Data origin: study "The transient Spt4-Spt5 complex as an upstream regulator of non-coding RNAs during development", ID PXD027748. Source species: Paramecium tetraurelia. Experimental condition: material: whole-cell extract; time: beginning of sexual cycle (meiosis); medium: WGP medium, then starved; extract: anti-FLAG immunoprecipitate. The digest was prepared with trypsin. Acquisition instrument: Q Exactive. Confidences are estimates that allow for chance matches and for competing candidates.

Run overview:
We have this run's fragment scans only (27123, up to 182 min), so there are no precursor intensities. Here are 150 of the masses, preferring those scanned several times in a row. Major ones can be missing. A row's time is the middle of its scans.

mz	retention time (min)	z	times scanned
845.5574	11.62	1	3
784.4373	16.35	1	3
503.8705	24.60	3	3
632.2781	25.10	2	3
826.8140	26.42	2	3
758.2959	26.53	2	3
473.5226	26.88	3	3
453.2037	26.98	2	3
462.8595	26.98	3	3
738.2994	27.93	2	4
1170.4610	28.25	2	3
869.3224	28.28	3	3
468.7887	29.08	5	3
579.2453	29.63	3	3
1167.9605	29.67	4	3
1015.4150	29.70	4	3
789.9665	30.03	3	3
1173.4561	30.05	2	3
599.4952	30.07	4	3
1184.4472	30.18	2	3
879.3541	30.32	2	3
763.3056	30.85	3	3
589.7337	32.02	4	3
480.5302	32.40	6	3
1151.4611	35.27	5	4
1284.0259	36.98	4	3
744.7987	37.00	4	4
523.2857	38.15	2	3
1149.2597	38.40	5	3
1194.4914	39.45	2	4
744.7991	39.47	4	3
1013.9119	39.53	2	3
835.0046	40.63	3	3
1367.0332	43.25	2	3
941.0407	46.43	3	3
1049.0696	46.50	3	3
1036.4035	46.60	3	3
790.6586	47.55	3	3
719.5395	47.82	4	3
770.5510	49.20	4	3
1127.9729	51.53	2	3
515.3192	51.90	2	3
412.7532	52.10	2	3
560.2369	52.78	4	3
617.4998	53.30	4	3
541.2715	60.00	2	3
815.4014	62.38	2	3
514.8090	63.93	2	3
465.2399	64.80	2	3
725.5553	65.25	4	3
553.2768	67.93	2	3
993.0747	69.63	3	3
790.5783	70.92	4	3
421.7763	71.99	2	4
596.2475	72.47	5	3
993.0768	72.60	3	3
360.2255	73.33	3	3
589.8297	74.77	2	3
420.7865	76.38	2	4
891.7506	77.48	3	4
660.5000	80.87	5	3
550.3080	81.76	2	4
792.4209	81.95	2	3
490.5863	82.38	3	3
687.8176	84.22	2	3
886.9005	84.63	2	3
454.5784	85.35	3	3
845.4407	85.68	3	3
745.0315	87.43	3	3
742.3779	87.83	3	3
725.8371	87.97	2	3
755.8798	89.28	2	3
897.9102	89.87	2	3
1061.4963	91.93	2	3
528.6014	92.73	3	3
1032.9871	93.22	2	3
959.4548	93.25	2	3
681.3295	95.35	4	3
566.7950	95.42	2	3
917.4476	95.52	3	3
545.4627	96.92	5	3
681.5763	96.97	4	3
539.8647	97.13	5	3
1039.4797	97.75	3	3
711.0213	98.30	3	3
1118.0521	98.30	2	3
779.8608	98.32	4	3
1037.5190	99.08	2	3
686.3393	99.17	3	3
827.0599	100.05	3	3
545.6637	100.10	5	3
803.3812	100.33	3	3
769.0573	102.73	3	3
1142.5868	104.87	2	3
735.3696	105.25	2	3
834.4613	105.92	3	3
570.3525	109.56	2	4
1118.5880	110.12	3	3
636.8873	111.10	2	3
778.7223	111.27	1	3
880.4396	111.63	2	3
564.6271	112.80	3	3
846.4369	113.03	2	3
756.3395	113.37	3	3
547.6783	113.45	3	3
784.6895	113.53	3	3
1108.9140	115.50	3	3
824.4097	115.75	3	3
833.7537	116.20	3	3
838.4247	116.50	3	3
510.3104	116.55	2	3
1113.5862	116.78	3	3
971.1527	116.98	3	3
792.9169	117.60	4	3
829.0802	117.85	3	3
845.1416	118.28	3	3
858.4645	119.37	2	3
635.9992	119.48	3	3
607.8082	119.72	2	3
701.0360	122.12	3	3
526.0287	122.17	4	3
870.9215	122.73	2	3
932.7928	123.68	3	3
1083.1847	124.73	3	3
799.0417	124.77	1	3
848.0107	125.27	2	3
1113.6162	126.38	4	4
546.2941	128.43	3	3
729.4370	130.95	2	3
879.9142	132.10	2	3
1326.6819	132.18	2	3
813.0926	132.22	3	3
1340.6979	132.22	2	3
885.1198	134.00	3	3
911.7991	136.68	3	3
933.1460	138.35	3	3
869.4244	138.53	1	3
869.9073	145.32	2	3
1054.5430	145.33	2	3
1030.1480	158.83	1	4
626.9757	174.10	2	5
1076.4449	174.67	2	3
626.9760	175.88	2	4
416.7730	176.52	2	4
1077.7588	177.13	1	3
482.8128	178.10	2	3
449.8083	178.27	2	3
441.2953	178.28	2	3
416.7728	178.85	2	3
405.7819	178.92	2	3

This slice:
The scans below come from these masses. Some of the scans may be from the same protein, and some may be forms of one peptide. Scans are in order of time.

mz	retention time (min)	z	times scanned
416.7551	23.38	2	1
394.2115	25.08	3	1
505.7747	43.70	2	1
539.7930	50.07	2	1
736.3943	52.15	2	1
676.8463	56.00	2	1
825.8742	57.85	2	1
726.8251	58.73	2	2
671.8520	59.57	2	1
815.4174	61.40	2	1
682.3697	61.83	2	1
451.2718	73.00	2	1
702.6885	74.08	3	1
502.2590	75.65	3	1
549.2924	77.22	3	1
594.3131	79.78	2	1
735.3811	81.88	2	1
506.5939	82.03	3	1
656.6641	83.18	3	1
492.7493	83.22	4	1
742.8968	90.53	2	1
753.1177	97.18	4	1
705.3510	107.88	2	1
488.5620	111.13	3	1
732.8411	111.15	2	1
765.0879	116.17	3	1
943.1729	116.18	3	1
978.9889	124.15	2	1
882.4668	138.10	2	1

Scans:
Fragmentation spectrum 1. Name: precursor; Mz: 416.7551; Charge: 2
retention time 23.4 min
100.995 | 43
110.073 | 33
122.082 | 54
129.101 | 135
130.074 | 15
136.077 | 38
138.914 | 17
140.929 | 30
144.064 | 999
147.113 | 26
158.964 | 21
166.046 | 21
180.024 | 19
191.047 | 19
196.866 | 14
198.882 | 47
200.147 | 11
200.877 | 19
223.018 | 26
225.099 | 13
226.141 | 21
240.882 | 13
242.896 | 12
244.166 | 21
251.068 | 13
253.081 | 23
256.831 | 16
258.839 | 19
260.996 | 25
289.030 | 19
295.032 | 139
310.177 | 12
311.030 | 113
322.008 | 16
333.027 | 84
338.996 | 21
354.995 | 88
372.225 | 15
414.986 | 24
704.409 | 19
Peak annotations: 129.101 y1-H2O; 147.113 y1; 244.166 y2; 704.409 y6
Plausible peptides:
1) KNFAKPK (outside chance, 35%)
2) KKFGQPK (outside chance, 15%)
From: Small ribosomal subunit protein eS31 domain-containing protein (GSPATT00006230001, A0C4L4), if the peptide is right

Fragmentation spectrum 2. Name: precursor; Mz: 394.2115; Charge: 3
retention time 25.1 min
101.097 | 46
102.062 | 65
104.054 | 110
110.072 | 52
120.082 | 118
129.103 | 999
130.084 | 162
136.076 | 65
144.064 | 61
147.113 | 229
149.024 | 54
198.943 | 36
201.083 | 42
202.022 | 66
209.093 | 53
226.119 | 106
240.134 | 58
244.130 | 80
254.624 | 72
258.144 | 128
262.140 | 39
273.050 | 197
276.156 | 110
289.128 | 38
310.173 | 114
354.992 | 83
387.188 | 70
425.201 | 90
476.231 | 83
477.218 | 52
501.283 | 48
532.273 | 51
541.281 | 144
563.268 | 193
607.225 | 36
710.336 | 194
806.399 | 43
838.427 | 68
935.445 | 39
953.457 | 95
Peak annotations: 120.082 imm(F); 129.103 y1-H2O; 130.084 y1-NH3; 147.113 y1; 258.144 y2-H2O; 276.156 y2; 387.188 y3-H2O; 476.231 y4; 532.273 y9-H2O++; 541.281 y9++; 563.268 y5; 710.336 y6; 838.427 y7; 935.445 y8-H2O; 953.457 y8
Plausible peptides:
1) VKDKFSAEEK (secure, 99%)
From: Chromosome undetermined scaffold_33, whole genome shotgun sequence (Hsp70Pt01, Q3SD87)

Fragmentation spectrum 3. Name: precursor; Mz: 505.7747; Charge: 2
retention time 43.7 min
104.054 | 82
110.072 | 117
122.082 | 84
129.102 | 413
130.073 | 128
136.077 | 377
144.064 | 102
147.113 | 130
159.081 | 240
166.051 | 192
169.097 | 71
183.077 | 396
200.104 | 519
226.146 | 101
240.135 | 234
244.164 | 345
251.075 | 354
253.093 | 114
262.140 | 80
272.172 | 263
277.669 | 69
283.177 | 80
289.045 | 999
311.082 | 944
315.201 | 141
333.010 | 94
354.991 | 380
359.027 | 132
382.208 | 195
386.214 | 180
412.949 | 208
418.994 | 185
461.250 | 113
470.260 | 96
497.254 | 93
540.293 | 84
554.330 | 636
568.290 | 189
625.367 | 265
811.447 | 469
Peak annotations: 129.102 y1-H2O; 147.113 y1; 183.077 b2-NH3; 200.104 b2; 240.135 int(APA); 244.164 y2; 277.669 y6++; 315.201 y3; 470.260 y9++; 497.254 precursor-NH3++; 554.330 y6; 625.367 y7; 811.447 y8
Plausible peptides:
1) AQWAPAAAPK (secure, 99%)
From: Translation elongation factor EF1B beta/delta subunit guanine nucleotide exchange domain-containing protein (GSPATT00030684001, A0BNC9)

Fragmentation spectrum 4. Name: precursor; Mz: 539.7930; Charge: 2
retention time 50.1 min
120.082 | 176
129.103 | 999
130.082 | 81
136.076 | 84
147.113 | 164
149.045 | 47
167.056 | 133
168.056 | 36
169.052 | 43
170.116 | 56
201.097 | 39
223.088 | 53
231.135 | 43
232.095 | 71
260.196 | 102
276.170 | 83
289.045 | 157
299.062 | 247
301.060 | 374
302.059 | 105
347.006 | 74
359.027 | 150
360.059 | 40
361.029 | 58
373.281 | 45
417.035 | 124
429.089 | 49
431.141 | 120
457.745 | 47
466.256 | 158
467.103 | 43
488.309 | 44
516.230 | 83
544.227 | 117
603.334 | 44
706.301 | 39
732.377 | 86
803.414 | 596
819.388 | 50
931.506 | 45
Peak annotations: 120.082 imm(F); 129.103 y1-H2O; 147.113 y1; 260.196 y2; 276.170 b2; 373.281 y3; 431.141 int(AEDD); 457.745 y8-NH3++; 466.256 y8++; 488.309 y4; 603.334 y5; 706.301 b6; 732.377 y6; 803.414 y7; 819.388 b7; 931.506 y8
Plausible peptides:
1) FKAEDDIIK (secure, 99%)
From: Chromosome undetermined scaffold_33, whole genome shotgun sequence (Hsp70Pt01, Q3SD87)

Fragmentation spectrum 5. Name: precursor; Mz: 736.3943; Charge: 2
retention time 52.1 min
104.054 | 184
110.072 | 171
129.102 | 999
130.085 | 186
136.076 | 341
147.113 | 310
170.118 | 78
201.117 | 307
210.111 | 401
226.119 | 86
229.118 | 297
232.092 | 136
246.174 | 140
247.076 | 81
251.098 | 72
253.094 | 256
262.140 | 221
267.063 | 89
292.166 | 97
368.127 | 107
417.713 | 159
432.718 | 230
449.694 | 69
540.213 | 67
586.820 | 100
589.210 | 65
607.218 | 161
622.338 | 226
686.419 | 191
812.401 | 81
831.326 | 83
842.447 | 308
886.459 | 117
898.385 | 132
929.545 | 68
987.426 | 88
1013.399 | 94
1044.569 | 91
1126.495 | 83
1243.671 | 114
Peak annotations: 104.054 imm(M); 129.102 y1-H2O; 130.085 y1-NH3; 147.113 y1; 229.118 b2; 586.820 y11++; 622.338 y12++; 686.419 y6; 929.545 y8; 1044.569 y9; 1243.671 y12
Plausible peptides:
1) VEAGADDKPMIVVK (probable, 90%)
From: Chromosome undetermined scaffold_33, whole genome shotgun sequence (Hsp70Pt01, Q3SD87)

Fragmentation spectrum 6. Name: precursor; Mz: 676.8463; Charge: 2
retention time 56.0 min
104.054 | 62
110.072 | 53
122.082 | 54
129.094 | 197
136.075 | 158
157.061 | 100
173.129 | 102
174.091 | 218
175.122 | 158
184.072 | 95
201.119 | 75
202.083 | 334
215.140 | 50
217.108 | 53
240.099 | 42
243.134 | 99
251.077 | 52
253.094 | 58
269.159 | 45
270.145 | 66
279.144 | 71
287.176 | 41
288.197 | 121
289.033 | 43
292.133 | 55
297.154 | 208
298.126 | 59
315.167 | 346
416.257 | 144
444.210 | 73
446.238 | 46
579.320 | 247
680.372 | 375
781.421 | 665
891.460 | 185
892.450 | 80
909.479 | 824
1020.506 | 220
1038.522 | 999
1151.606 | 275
Peak annotations: 136.075 imm(Y); 184.072 b2-H2O; 202.083 b2; 215.140 int(LE-CO); 243.134 int(LE); 297.154 b3-H2O; 315.167 b3; 416.257 y3; 444.210 b4; 446.238 y7-H2O++; 579.320 y4; 680.372 y5; 781.421 y6; 891.460 y7-H2O; 892.450 y7-NH3; 909.479 y7; 1020.506 y8-H2O; 1038.522 y8; 1151.606 y9
Plausible peptides:
1) NSLEQTTYQIR (secure, 99%)
From: Chromosome undetermined scaffold_33, whole genome shotgun sequence (Hsp70Pt01, Q3SD87)

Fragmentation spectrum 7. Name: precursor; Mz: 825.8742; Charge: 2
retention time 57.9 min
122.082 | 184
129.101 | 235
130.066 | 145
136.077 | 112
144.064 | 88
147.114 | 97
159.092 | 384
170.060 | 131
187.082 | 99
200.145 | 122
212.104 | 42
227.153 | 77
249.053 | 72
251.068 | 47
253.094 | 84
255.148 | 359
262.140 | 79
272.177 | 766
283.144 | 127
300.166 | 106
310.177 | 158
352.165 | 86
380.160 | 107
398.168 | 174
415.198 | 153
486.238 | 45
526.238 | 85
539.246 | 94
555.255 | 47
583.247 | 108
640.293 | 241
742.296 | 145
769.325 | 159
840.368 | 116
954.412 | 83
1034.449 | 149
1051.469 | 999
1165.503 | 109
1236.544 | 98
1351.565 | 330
Peak annotations: 129.101 y1-H2O; 136.077 imm(Y); 147.114 y1; 159.092 imm(W); 212.104 int(NP); 272.177 a2; 300.166 b2; 310.177 y2; 398.168 int(DANP); 415.198 b3; 486.238 b4; 526.238 y9++; 539.246 y4; 583.247 b5-NH3; 640.293 y5; 769.325 y6; 840.368 y7; 954.412 y8; 1034.449 y9-NH3; 1051.469 y9; 1165.503 y10; 1236.544 y11; 1351.565 y12
Plausible peptides:
1) WIDANPNAETNDYK (secure, 99%)
From: Chromosome undetermined scaffold_33, whole genome shotgun sequence (Hsp70Pt01, Q3SD87)

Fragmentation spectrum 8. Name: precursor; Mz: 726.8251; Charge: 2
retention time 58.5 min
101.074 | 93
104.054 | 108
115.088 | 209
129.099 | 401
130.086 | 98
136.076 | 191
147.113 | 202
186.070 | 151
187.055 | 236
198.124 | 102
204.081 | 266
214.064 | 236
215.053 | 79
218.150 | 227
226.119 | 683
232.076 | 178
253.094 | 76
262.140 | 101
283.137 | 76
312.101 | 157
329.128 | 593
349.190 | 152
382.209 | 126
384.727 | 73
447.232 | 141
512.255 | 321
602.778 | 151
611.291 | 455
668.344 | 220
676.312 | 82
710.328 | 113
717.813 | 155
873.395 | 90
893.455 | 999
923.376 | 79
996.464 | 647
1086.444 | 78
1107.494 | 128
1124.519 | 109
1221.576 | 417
Peak annotations: 104.054 imm(M); 130.086 y1-NH3; 136.076 imm(Y); 147.113 y1; 198.124 int(PQ-CO); 204.081 a2; 214.064 b2-H2O; 218.150 y2; 226.119 int(PQ); 232.076 b2; 312.101 b3-NH3; 329.128 b3; 349.190 y3; 382.209 int(PQGV); 447.232 y8++; 512.255 y4; 602.778 y11-NH3++; 611.291 y11++; 668.344 y6; 676.312 int(PQGVYM); 893.455 y8; 996.464 y9; 1086.444 b10-H2O; 1107.494 y10-NH3; 1124.519 y10; 1221.576 y11
Plausible peptides:
1) QCPQCPQGVYMAK (secure, 99%)
From: Small ribosomal subunit protein eS31 domain-containing protein (GSPATT00006230001, A0C4L4)

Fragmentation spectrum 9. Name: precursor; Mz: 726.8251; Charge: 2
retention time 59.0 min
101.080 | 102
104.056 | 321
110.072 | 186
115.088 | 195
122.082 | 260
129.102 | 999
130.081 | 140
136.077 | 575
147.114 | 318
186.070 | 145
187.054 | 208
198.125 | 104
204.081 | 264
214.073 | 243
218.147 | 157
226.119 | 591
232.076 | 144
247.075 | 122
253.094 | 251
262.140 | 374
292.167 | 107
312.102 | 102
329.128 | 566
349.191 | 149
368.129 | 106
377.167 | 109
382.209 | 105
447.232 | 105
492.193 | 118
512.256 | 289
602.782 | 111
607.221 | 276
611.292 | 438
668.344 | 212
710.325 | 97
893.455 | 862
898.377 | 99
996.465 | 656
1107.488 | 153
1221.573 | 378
The same precursor as scan 8. The peaks in common include scan 8's y3, y4, y6, y8, y8++, y9, y11 and y11++.
Peak annotations: 129.102 y1-H2O; 136.077 imm(Y); 147.114 y1; 198.125 int(PQ-CO); 204.081 a2; 218.147 y2; 226.119 int(PQ); 232.076 b2; 312.102 b3-NH3; 329.128 b3; 349.191 y3; 382.209 int(PQGV); 447.232 y8++; 512.256 y4; 602.782 y11-NH3++; 611.292 y11++; 668.344 y6; 893.455 y8; 996.465 y9; 1107.488 y10-NH3; 1221.573 y11
Plausible peptides:
1) QCPQCPQGVYMAK (secure, 99%)
From: Small ribosomal subunit protein eS31 domain-containing protein (GSPATT00006230001, A0C4L4)

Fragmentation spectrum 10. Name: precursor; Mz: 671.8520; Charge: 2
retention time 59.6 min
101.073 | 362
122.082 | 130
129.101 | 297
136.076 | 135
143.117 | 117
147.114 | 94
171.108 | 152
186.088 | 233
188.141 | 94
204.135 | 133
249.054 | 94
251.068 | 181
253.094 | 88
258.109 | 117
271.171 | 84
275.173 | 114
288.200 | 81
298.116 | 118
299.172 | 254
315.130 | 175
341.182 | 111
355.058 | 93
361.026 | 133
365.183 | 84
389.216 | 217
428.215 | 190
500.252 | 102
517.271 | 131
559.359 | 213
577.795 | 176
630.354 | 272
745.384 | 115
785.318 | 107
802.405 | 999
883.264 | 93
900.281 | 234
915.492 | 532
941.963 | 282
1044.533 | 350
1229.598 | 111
Peak annotations: 129.101 y1-H2O; 143.117 a2; 147.114 y1; 186.088 int(GQ); 204.135 y2; 258.109 int(QE); 275.173 y3; 299.172 b3; 315.130 int(GQE); 389.216 y4; 428.215 b4; 500.252 y5-NH3; 517.271 y5; 577.795 y11-H2O++; 630.354 y6; 745.384 y7; 802.405 y8; 915.492 y9; 1044.533 y10
Plausible peptides:
1) LGQELGDLQNAGK (secure, 99%)
From: Succinyl-CoA:3-ketoacid-coenzyme A transferase (GSPATT00034787001, A0C3E1)

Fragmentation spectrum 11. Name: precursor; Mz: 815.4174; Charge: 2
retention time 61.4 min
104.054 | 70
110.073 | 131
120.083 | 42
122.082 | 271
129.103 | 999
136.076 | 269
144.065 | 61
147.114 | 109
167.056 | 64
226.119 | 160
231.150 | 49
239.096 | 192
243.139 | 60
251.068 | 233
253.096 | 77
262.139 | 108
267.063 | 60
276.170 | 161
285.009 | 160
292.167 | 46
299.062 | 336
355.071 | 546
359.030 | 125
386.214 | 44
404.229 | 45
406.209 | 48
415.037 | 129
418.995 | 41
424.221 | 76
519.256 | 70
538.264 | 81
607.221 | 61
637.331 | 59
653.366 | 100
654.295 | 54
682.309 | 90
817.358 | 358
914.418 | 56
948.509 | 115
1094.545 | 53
Peak annotations: 120.083 imm(F); 136.076 imm(Y); 276.170 b2; 386.214 b3-H2O; 404.229 b3; 406.209 y3-H2O; 424.221 y3; 519.256 b4; 538.264 y4; 637.331 y5; 682.309 b5; 948.509 y8; 1094.545 y9-NH3
Plausible peptides:
1) FKQDYPTIVNKYN (secure, 99%)
From: SKP1 component POZ domain-containing protein (GSPATT00033040001, A0BXC0)

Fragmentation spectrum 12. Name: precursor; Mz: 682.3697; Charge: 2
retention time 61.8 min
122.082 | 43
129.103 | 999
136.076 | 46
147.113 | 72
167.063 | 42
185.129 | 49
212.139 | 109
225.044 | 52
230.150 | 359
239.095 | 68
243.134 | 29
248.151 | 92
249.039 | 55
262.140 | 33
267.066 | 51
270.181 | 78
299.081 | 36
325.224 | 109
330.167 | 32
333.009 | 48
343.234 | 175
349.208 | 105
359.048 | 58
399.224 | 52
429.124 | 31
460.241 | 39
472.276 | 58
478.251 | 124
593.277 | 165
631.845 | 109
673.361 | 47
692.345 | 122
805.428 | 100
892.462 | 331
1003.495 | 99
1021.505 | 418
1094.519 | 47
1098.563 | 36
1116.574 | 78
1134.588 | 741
Peak annotations: 129.103 y1-H2O; 147.113 y1; 212.139 b2-H2O; 230.150 b2; 243.134 int(LE); 325.224 b3-H2O; 330.167 int(LES); 343.234 b3; 349.208 y3; 460.241 y4-H2O; 472.276 b4; 478.251 y4; 593.277 y5; 631.845 y11++; 673.361 precursor-H2O++; 692.345 y6; 805.428 y7; 892.462 y8; 1003.495 y9-H2O; 1021.505 y9; 1098.563 b10-H2O; 1116.574 b10; 1134.588 y10
Plausible peptides:
1) TKLESLVDETTK (secure, 99%)
From: Chromosome undetermined scaffold_33, whole genome shotgun sequence (Hsp70Pt01, Q3SD87)

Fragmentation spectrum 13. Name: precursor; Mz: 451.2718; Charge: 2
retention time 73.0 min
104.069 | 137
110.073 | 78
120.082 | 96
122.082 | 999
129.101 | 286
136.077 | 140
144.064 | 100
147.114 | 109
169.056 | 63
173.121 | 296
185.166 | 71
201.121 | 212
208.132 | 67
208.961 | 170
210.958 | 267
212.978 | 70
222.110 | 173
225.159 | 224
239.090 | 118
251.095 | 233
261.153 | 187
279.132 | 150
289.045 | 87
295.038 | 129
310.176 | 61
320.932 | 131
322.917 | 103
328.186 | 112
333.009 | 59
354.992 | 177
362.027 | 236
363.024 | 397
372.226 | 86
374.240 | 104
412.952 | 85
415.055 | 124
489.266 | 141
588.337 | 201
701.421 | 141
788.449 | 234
Peak annotations: 129.101 y1-H2O; 147.114 y1; 201.121 b2; 261.153 y2; 374.240 y3; 489.266 y4; 588.337 y5; 701.421 y6; 788.449 y7
Plausible peptides:
1) LSLVDLNK (secure, 99%)
From: DUF6815 domain-containing protein (GSPATT00015466001, A0DC22)

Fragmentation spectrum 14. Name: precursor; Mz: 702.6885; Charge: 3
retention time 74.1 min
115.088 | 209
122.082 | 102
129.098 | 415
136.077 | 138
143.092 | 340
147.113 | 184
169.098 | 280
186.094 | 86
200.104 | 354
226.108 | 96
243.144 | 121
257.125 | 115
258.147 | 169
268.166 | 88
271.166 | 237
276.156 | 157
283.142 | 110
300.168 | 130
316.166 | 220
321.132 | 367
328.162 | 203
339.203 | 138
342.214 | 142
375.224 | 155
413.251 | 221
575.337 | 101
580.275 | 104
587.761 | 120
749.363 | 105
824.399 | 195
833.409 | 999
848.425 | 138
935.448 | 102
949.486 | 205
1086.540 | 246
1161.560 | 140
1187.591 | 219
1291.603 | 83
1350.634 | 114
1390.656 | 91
Peak annotations: 115.088 a2; 136.077 imm(Y); 147.113 y1; 169.098 int(PA); 200.104 b3; 257.125 int(AGAG); 258.147 y2-H2O; 268.166 int(GIP); 276.156 y2; 300.168 a5; 316.166 int(PAF); 328.162 b5; 339.203 int(AGIP); 375.224 y3; 575.337 y5; 580.275 int(PAFYT); 749.363 y13++; 824.399 y15-H2O++; 833.409 y15++; 848.425 y8; 949.486 y9; 1086.540 y10; 1187.591 y11
Plausible peptides:
1) AAGAGIPAFYTHTGTDTVVEK (secure, 99%)
From: Succinyl-CoA:3-ketoacid-coenzyme A transferase (GSPATT00034787001, A0C3E1)

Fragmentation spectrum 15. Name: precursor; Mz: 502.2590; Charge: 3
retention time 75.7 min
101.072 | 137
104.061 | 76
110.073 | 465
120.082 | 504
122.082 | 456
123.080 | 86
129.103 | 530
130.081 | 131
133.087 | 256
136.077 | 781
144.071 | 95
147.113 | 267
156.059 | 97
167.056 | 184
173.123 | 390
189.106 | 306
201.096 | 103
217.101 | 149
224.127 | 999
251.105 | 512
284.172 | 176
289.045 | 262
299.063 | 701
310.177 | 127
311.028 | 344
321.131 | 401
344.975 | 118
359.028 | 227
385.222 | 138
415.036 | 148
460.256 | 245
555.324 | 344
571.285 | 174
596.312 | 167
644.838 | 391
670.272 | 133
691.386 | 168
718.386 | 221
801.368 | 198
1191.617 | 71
Peak annotations: 101.072 imm(Q); 110.073 imm(H); 120.082 imm(F); 129.103 y1-H2O; 136.077 imm(Y); 147.113 y1; 189.106 a2; 217.101 b2; 284.172 y2; 385.222 y3; 555.324 y5; 571.285 int(PPTFQ); 596.312 y10++; 644.838 y11++; 718.386 y6; 1191.617 y10
Plausible peptides:
1) ICPPTFQYGLTHK (secure, 99%)
From: lipid-A-disaccharide synthase (GSPATT00037532001, A0CE79)

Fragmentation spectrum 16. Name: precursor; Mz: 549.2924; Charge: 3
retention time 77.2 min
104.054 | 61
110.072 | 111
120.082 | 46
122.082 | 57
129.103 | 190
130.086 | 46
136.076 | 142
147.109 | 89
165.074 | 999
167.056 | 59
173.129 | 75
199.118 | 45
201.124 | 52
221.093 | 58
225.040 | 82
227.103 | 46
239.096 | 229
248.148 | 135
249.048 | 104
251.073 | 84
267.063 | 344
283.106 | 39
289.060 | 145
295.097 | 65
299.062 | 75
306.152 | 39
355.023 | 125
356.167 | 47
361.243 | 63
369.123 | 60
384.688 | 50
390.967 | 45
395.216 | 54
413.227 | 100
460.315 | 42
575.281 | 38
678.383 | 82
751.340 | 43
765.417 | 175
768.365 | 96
Peak annotations: 104.054 imm(M); 110.072 imm(H); 120.082 imm(F); 129.103 y1-H2O; 130.086 y1-NH3; 361.243 y3; 384.688 b6++; 395.216 b3-H2O; 413.227 b3; 460.315 y4; 678.383 y6; 751.340 b6-NH3; 765.417 y7; 768.365 b6
Plausible peptides:
1) KFHPEEISSMVLTK (probable, 90%)
From: Chromosome undetermined scaffold_33, whole genome shotgun sequence (Hsp70Pt01, Q3SD87)

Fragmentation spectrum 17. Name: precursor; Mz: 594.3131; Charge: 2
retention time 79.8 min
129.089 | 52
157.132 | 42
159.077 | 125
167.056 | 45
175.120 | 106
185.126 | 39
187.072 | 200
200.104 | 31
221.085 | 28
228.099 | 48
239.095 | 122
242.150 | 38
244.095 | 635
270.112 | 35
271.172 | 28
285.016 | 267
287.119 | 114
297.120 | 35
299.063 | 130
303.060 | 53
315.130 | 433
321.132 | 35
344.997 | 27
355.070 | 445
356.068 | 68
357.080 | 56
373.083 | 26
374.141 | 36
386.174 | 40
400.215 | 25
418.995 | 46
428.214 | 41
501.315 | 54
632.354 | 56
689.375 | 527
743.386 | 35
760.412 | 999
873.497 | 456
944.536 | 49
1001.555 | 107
Peak annotations: 159.077 a2; 175.120 y1; 187.072 b2; 200.104 int(AGA); 242.150 int(GAI); 244.095 b3; 297.120 b4-H2O; 315.130 b4; 428.214 b5; 501.315 y4; 632.354 y5; 689.375 y6; 743.386 y7-NH3; 760.412 y7; 873.497 y8; 944.536 y9; 1001.555 y10
Plausible peptides:
1) DAGAIAGMNVLR (secure, 99%)
From: Chromosome undetermined scaffold_33, whole genome shotgun sequence (Hsp70Pt01, Q3SD87)

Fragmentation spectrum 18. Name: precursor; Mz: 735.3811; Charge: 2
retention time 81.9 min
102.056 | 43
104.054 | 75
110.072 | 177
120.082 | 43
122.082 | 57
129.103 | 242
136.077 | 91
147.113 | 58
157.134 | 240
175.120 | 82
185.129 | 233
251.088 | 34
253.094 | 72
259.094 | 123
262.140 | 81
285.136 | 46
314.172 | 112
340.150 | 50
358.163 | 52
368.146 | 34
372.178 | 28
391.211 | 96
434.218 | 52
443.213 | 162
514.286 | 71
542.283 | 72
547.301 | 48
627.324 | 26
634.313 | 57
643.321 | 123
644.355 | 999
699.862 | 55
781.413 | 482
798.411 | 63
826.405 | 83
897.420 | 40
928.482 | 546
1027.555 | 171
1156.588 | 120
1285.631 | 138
Peak annotations: 102.056 imm(E); 104.054 imm(M); 110.072 imm(H); 120.082 imm(F); 157.134 a2; 175.120 y1; 185.129 b2; 259.094 int(EE); 285.136 int(FH); 314.172 b3; 340.150 int(EEV-H2O); 358.163 int(EEV); 372.178 int(LEE); 391.211 y6++; 434.218 y3; 443.213 b4; 514.286 y8++; 542.283 b5; 547.301 y4; 627.324 y5-NH3; 634.313 y10-H2O++; 643.321 y10++; 644.355 y5; 699.862 y11++; 781.413 y6; 798.411 a7; 826.405 b7; 928.482 y7; 1027.555 y8; 1156.588 y9; 1285.631 y10
Plausible peptides:
1) ALEEVFHPIMQR (secure, 99%)
From: Chromosome undetermined scaffold_33, whole genome shotgun sequence (Hsp70Pt01, Q3SD87)

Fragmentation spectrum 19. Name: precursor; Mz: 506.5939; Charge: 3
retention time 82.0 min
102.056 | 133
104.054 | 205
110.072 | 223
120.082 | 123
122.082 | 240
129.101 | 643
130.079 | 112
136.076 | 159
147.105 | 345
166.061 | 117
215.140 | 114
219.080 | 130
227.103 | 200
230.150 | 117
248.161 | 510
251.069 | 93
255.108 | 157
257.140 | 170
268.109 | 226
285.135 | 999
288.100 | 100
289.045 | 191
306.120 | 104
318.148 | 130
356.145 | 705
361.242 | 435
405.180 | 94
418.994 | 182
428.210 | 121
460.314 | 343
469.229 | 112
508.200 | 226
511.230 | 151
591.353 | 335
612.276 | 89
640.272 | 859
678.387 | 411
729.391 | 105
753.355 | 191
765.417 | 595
Relative to scan 16, this peptide measures about 128.10 Da lighter. Shared peaks include that scan's y3, y4, y6 and y7. Moved by the same mass: that scan's b3 to 285.135 (b2 here), b6 to 640.272 (b5 here).
Peak annotations: 102.056 imm(E); 104.054 imm(M); 110.072 imm(H); 120.082 imm(F); 129.101 y1-H2O; 215.140 int(LT); 219.080 int(SM); 227.103 int(PE); 230.150 y2-H2O; 248.161 y2; 257.140 a2; 285.135 b2; 318.148 int(SMV); 356.145 int(PEE); 361.242 y3; 405.180 int(SSMV); 460.314 y4; 469.229 int(PEEI); 511.230 b4; 591.353 y5; 612.276 a5; 640.272 b5; 678.387 y6; 753.355 b6; 765.417 y7
Plausible peptides:
1) FHPEEISSMVLTK (secure, 99%)
From: Chromosome undetermined scaffold_33, whole genome shotgun sequence (Hsp70Pt01, Q3SD87)

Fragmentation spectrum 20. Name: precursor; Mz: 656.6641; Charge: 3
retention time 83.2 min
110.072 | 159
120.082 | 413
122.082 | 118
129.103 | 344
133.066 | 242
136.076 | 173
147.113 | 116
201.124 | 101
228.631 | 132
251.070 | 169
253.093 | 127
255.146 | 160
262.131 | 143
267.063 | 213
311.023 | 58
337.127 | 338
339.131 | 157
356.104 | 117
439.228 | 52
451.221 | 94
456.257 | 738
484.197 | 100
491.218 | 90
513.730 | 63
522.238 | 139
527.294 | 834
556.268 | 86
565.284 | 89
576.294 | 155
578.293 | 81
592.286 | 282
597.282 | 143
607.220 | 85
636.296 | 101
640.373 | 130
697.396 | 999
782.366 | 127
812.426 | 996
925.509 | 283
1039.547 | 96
Peak annotations: 110.072 imm(H); 120.082 imm(F); 228.631 y4++; 255.146 y2-NH3; 356.104 b3; 439.228 y4-NH3; 456.257 y4; 484.197 b4; 513.730 b9-NH3++; 522.238 b9++; 527.294 y5; 597.282 b5; 636.296 b11++; 640.373 y6; 697.396 y7; 782.366 b7; 812.426 y8; 925.509 y9; 1039.547 y10
Plausible peptides:
1) DCHKLGQFNLDGIAPSPR (secure, 99%)
From: Chromosome undetermined scaffold_33, whole genome shotgun sequence (Hsp70Pt01, Q3SD87)

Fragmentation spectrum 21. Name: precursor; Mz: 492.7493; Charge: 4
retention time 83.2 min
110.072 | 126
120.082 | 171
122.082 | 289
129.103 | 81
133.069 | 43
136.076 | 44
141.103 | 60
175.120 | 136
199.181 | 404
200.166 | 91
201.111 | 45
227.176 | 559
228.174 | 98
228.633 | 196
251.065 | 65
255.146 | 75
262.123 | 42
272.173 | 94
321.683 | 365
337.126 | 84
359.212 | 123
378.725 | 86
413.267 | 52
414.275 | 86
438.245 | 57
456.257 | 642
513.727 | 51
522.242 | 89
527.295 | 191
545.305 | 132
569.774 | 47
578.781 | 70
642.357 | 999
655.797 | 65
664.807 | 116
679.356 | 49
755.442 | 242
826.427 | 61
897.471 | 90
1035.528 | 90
The same neutral mass as scan 20, at another charge and at about the same time. The peaks in common include scan 20's b9++, y4, y4++ and y5.
Peak annotations: 110.072 imm(H); 120.082 imm(F); 175.120 y1; 228.633 y4++; 255.146 y2-NH3; 272.173 y2; 438.245 y4-H2O; 456.257 y4; 513.727 b9-NH3++; 522.242 b9++; 527.295 y5; 569.774 b10-H2O++; 578.781 b10++; 655.797 b12-H2O++; 664.807 b12++
Plausible peptides:
1) DCHKLGQFNLDGIAPSPR (probable, 90%)
From: Chromosome undetermined scaffold_33, whole genome shotgun sequence (Hsp70Pt01, Q3SD87)

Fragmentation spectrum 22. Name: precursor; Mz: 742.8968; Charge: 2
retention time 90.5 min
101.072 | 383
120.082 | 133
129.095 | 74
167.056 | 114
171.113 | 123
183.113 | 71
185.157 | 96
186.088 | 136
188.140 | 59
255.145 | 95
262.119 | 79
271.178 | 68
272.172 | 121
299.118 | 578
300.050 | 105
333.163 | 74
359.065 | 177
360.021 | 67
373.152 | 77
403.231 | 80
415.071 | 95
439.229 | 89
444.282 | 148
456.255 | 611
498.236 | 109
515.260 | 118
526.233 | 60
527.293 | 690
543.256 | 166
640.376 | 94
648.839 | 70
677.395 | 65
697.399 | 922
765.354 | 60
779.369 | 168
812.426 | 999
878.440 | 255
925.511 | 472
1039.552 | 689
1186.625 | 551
Against scan 21, the neutral mass is about 483.19 Da lighter. Recurring here: scan 21's y2, y4 and y5.
Peak annotations: 101.072 imm(Q); 120.082 imm(F); 171.113 b2; 186.088 int(GQ); 255.145 y2-NH3; 262.119 int(FN); 271.178 a3; 272.172 y2; 439.229 y4-NH3; 456.255 y4; 527.293 y5; 543.256 b5-NH3; 640.376 y6; 648.839 y12-H2O++; 697.399 y7; 812.426 y8; 925.511 y9; 1039.552 y10; 1186.625 y11
Plausible peptides:
1) LGQFNLDGIAPSPR (secure, 99%)
From: Chromosome undetermined scaffold_33, whole genome shotgun sequence (Hsp70Pt01, Q3SD87)

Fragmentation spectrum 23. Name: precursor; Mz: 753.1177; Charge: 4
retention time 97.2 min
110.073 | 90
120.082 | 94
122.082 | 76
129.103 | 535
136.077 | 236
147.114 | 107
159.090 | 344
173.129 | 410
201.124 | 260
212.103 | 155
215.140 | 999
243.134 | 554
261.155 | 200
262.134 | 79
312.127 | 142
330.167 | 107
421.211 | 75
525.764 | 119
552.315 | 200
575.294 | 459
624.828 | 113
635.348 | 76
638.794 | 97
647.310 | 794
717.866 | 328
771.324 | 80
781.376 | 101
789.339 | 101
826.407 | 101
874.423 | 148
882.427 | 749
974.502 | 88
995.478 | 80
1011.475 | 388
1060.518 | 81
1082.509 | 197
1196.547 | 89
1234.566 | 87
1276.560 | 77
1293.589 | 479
Peak annotations: 129.103 y1-H2O; 136.077 imm(Y); 147.114 y1; 159.090 imm(W); 173.129 int(SL-CO); 201.124 int(SL); 212.103 int(NP); 215.140 a2; 243.134 b2; 261.155 y2; 330.167 b3; 552.315 y4; 638.794 y11-NH3++; 647.310 y11++; 781.376 y6; 882.427 y7; 1011.475 y8; 1082.509 y9; 1196.547 y10; 1276.560 y11-NH3; 1293.589 y11
Plausible peptides:
1) LESLVDETTKWIDANPNAETNDYKNK picked at isotope +1 (probable, 85%)
From: Chromosome undetermined scaffold_33, whole genome shotgun sequence (Hsp70Pt01, Q3SD87)

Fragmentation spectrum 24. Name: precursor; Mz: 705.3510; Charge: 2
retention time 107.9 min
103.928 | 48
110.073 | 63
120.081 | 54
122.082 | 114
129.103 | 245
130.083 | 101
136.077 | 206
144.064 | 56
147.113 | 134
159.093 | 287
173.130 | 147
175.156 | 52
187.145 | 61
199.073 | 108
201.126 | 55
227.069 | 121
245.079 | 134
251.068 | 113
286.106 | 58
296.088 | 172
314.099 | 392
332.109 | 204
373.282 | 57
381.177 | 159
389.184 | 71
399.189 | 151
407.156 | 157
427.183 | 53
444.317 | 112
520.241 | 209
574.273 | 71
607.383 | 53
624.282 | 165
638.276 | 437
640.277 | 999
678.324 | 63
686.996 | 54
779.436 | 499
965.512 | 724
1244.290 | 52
Peak annotations: 129.103 y1-H2O; 136.077 imm(Y); 147.113 y1; 159.093 imm(W); 173.130 int(SI-CO); 201.126 int(SI); 227.069 b2-H2O; 245.079 b2; 314.099 b3-H2O; 332.109 b3; 373.282 y3; 407.156 int(GDYA); 427.183 b4-H2O; 444.317 y4; 607.383 y5; 779.436 y7; 965.512 y8
Plausible peptides:
1) EDSIWGDYAIIK (uncertain, 50%)
2) EDSIWGDYALIK (uncertain, 50%)
From: Succinyl-CoA:3-ketoacid-coenzyme A transferase (GSPATT00034787001, A0C3E1)

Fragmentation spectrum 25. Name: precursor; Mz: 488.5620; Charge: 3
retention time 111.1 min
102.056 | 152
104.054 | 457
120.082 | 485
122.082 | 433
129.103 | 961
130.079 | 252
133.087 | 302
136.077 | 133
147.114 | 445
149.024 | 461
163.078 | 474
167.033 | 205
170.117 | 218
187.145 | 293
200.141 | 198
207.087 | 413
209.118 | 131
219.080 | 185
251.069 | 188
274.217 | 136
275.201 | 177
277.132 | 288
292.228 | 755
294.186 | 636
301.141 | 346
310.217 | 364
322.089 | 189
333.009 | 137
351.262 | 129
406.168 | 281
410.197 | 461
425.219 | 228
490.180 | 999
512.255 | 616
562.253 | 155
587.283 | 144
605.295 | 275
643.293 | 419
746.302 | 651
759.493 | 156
Peak annotations: 102.056 imm(E); 104.054 imm(M); 120.082 imm(F); 129.103 y1-H2O; 147.114 y1; 200.141 b2; 294.186 y2; 322.089 int(CMS); 425.219 y3; 512.255 y4; 587.283 b5-H2O; 605.295 b5; 643.293 y5; 746.302 y6
Plausible peptides:
1) AKFEELCMSMFK (secure, 99%)
From: Chromosome undetermined scaffold_33, whole genome shotgun sequence (Hsp70Pt01, Q3SD87)

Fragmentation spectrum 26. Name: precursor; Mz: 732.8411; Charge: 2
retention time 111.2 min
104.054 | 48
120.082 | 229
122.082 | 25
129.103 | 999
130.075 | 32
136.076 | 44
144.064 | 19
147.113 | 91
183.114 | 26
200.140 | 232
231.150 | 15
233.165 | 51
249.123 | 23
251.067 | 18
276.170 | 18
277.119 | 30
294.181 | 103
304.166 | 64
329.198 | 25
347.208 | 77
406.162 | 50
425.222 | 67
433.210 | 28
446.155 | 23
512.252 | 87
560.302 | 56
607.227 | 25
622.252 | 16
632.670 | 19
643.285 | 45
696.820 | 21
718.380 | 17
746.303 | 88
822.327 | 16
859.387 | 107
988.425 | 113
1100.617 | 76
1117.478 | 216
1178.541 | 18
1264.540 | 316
Peak annotations: 104.054 imm(M); 120.082 imm(F); 129.103 y1-H2O; 147.113 y1; 183.114 b2-NH3; 200.140 b2; 249.123 int(FE-CO); 276.170 y2-H2O; 277.119 int(FE); 294.181 y2; 329.198 b3-H2O; 347.208 b3; 406.162 int(FEE); 425.222 y3; 512.252 y4; 643.285 y5; 696.820 y11++; 718.380 b6; 746.303 y6; 859.387 y7; 988.425 y8; 1117.478 y9; 1264.540 y10
Plausible peptides:
1) AKFEELCMSMFK picked at isotope +1 (secure, 99%)
From: Chromosome undetermined scaffold_33, whole genome shotgun sequence (Hsp70Pt01, Q3SD87)

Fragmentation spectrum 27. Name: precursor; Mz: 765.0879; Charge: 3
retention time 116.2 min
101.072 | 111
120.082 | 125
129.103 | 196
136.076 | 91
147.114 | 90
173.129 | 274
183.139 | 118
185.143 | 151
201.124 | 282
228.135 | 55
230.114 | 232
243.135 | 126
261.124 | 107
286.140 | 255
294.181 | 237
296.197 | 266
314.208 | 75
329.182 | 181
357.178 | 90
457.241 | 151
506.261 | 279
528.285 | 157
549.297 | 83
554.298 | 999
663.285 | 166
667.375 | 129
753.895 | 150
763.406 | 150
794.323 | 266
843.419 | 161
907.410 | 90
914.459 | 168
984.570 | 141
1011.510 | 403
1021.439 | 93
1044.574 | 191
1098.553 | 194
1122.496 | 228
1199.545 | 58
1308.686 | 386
Peak annotations: 120.082 imm(F); 129.103 y1-H2O; 136.076 imm(Y); 147.114 y1; 173.129 a2; 201.124 b2; 228.135 int(LN); 294.181 y2; 296.197 b3-H2O; 314.208 b3; 457.241 y3; 506.261 y9++; 528.285 y4; 843.419 y7; 914.459 y8; 984.570 b9; 1011.510 y9; 1098.553 y10; 1308.686 y12
Plausible peptides:
1) LSLVDLNKTPLSPADTVAYFK picked at isotope +1 (secure, 99%)
From: DUF6815 domain-containing protein (GSPATT00015466001, A0DC22)

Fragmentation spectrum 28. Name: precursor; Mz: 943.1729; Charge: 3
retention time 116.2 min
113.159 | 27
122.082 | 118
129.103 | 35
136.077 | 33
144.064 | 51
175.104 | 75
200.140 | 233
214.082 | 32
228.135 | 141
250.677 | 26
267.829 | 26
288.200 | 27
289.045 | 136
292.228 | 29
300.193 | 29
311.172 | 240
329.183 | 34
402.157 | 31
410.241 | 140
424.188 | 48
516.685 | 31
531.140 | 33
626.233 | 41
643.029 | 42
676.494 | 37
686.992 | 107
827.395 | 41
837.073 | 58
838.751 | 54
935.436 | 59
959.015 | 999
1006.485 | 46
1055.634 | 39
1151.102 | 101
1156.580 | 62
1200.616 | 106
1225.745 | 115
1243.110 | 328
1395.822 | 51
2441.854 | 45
Peak annotations: 200.140 a2; 228.135 b2; 300.193 int(TVV); 311.172 b3-H2O; 329.183 b3; 410.241 b4-H2O; 1055.634 y9; 1151.102 y22++; 1225.745 y11; 1395.822 y13
Plausible peptides:
1) NLTVVSNNCGTTDLGLGLLLNNGQLKR (uncertain, 45%)
2) NITVVSNNCGTTDLGLGLLLNNGQLKR (uncertain, 45%)
From: Succinyl-CoA:3-ketoacid-coenzyme A transferase (GSPATT00034787001, A0C3E1)

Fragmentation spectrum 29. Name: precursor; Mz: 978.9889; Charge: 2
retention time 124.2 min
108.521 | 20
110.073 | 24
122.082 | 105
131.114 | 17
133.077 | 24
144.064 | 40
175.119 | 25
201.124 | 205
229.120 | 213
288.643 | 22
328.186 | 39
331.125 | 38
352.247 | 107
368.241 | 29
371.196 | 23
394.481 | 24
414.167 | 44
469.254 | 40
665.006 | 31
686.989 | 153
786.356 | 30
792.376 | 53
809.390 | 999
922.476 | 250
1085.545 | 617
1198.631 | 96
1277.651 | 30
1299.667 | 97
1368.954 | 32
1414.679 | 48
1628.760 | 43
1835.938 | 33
Peak annotations: 175.119 y1; 201.124 a2; 229.120 b2; 328.186 b3; 331.125 int(TND); 469.254 y3; 792.376 y7-NH3; 809.390 y7; 922.476 y8; 1085.545 y9; 1198.631 y10; 1299.667 y11; 1414.679 y12
Plausible peptides:
1) DLVTNDTIYLPGGEFFR (secure, 99%)
From: lipid-A-disaccharide synthase (GSPATT00037532001, A0CE79)

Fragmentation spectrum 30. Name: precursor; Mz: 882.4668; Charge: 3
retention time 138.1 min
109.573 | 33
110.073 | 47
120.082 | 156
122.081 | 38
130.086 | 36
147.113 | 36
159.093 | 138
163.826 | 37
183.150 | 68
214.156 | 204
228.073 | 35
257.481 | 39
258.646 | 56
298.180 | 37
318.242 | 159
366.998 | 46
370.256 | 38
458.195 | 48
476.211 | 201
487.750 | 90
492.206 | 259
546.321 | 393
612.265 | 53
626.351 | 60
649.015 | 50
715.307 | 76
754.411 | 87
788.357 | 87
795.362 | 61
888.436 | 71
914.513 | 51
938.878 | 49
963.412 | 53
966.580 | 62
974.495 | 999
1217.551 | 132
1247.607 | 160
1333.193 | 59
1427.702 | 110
Peak annotations: 120.082 imm(F); 130.086 y1-NH3; 147.113 y1; 214.156 a2; 487.750 y9++; 754.411 b8; 966.580 b10; 974.495 y9; 1247.607 y12
Plausible peptides:
1) QIPAGSTVLVGGFGLCGIPECSINALK picked at isotope +1 (uncertain, 60%)
From: Succinyl-CoA:3-ketoacid-coenzyme A transferase (GSPATT00034787001, A0C3E1), if the peptide is right

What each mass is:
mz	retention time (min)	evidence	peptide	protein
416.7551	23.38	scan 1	KNFAKPK (only a guess)	Small ribosomal subunit protein eS31 domain-containing protein (A0C4L4), if the peptide is right
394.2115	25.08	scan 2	VKDKFSAEEK	Hsp70Pt01
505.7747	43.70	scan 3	AQWAPAAAPK	Translation elongation factor EF1B beta/delta subunit guanine nucleotide exchange domain-containing protein (A0BNC9)
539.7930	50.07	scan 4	FKAEDDIIK	Hsp70Pt01
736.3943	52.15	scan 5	VEAGADDKPMIVVK	Hsp70Pt01
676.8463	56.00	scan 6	NSLEQTTYQIR	Hsp70Pt01
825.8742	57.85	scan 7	WIDANPNAETNDYK	Hsp70Pt01
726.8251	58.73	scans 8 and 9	QCPQCPQGVYMAK	Small ribosomal subunit protein eS31 domain-containing protein (A0C4L4)
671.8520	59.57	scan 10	LGQELGDLQNAGK	Succinyl-CoA:3-ketoacid-coenzyme A transferase (A0C3E1)
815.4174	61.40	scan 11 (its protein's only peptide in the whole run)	FKQDYPTIVNKYN	SKP1 component POZ domain-containing protein (A0BXC0) (rests on one peptide)
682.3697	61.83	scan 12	TKLESLVDETTK	Hsp70Pt01
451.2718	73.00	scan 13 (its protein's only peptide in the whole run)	LSLVDLNK	DUF6815 domain-containing protein (A0DC22) (rests on one peptide)
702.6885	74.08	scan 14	AAGAGIPAFYTHTGTDTVVEK	Succinyl-CoA:3-ketoacid-coenzyme A transferase (A0C3E1)
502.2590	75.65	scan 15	ICPPTFQYGLTHK	lipid-A-disaccharide synthase (A0CE79)
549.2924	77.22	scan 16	KFHPEEISSMVLTK	Hsp70Pt01
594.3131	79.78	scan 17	DAGAIAGMNVLR	Hsp70Pt01
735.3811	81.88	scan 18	ALEEVFHPIMQR	Hsp70Pt01
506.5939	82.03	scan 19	FHPEEISSMVLTK	Hsp70Pt01
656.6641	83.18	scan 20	DCHKLGQFNLDGIAPSPR	Hsp70Pt01
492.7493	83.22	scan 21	DCHKLGQFNLDGIAPSPR	Hsp70Pt01
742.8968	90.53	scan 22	LGQFNLDGIAPSPR	Hsp70Pt01
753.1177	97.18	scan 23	LESLVDETTKWIDANPNAETNDYKNK picked at isotope +1	Hsp70Pt01
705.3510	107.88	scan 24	EDSIWGDYAIIK (I or L uncertain)	Succinyl-CoA:3-ketoacid-coenzyme A transferase (A0C3E1)
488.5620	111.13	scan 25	AKFEELCMSMFK	Hsp70Pt01
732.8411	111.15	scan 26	AKFEELCMSMFK picked at isotope +1	Hsp70Pt01
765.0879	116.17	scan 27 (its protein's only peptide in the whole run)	LSLVDLNKTPLSPADTVAYFK picked at isotope +1	DUF6815 domain-containing protein (A0DC22) (rests on one peptide)
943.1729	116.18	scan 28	NLTVVSNNCGTTDLGLGLLLNNGQLKR (I or L uncertain)	Succinyl-CoA:3-ketoacid-coenzyme A transferase (A0C3E1)
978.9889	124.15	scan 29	DLVTNDTIYLPGGEFFR	lipid-A-disaccharide synthase (A0CE79)
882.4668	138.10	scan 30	QIPAGSTVLVGGFGLCGIPECSINALK picked at isotope +1 (uncertain)	Succinyl-CoA:3-ketoacid-coenzyme A transferase (A0C3E1), if the peptide is right

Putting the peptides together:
- Scans 2, 4, 5, 6, 7, 12, 16, 17, 18, 19, 20, 21, 22, 23, 25 and 26: 14 peptides of Chromosome undetermined scaffold_33, whole genome shotgun sequence (Hsp70Pt01, Q3SD87). These scans cover residues 94-107, 114-127, 161-172, 301-312, 453-470, 526-534, 541-551, 559-596 and 599-610 of its 659 residues.
- Scans 10, 14, 24 and 28: 4 peptides of Succinyl-CoA:3-ketoacid-coenzyme A transferase (GSPATT00034787001, A0C3E1). These scans cover residues 60-86, 123-143, 177-188 and 336-348 of its 494 residues. Scan 30 may belong here too.
- Scans 13 and 27: 2 peptides of DUF6815 domain-containing protein (GSPATT00015466001, A0DC22). These scans cover residues 113-133 of its 362 residues.
- Scans 15 and 29: 2 peptides of lipid-A-disaccharide synthase (GSPATT00037532001, A0CE79). These scans cover residues 129-141 and 196-212 of its 492 residues.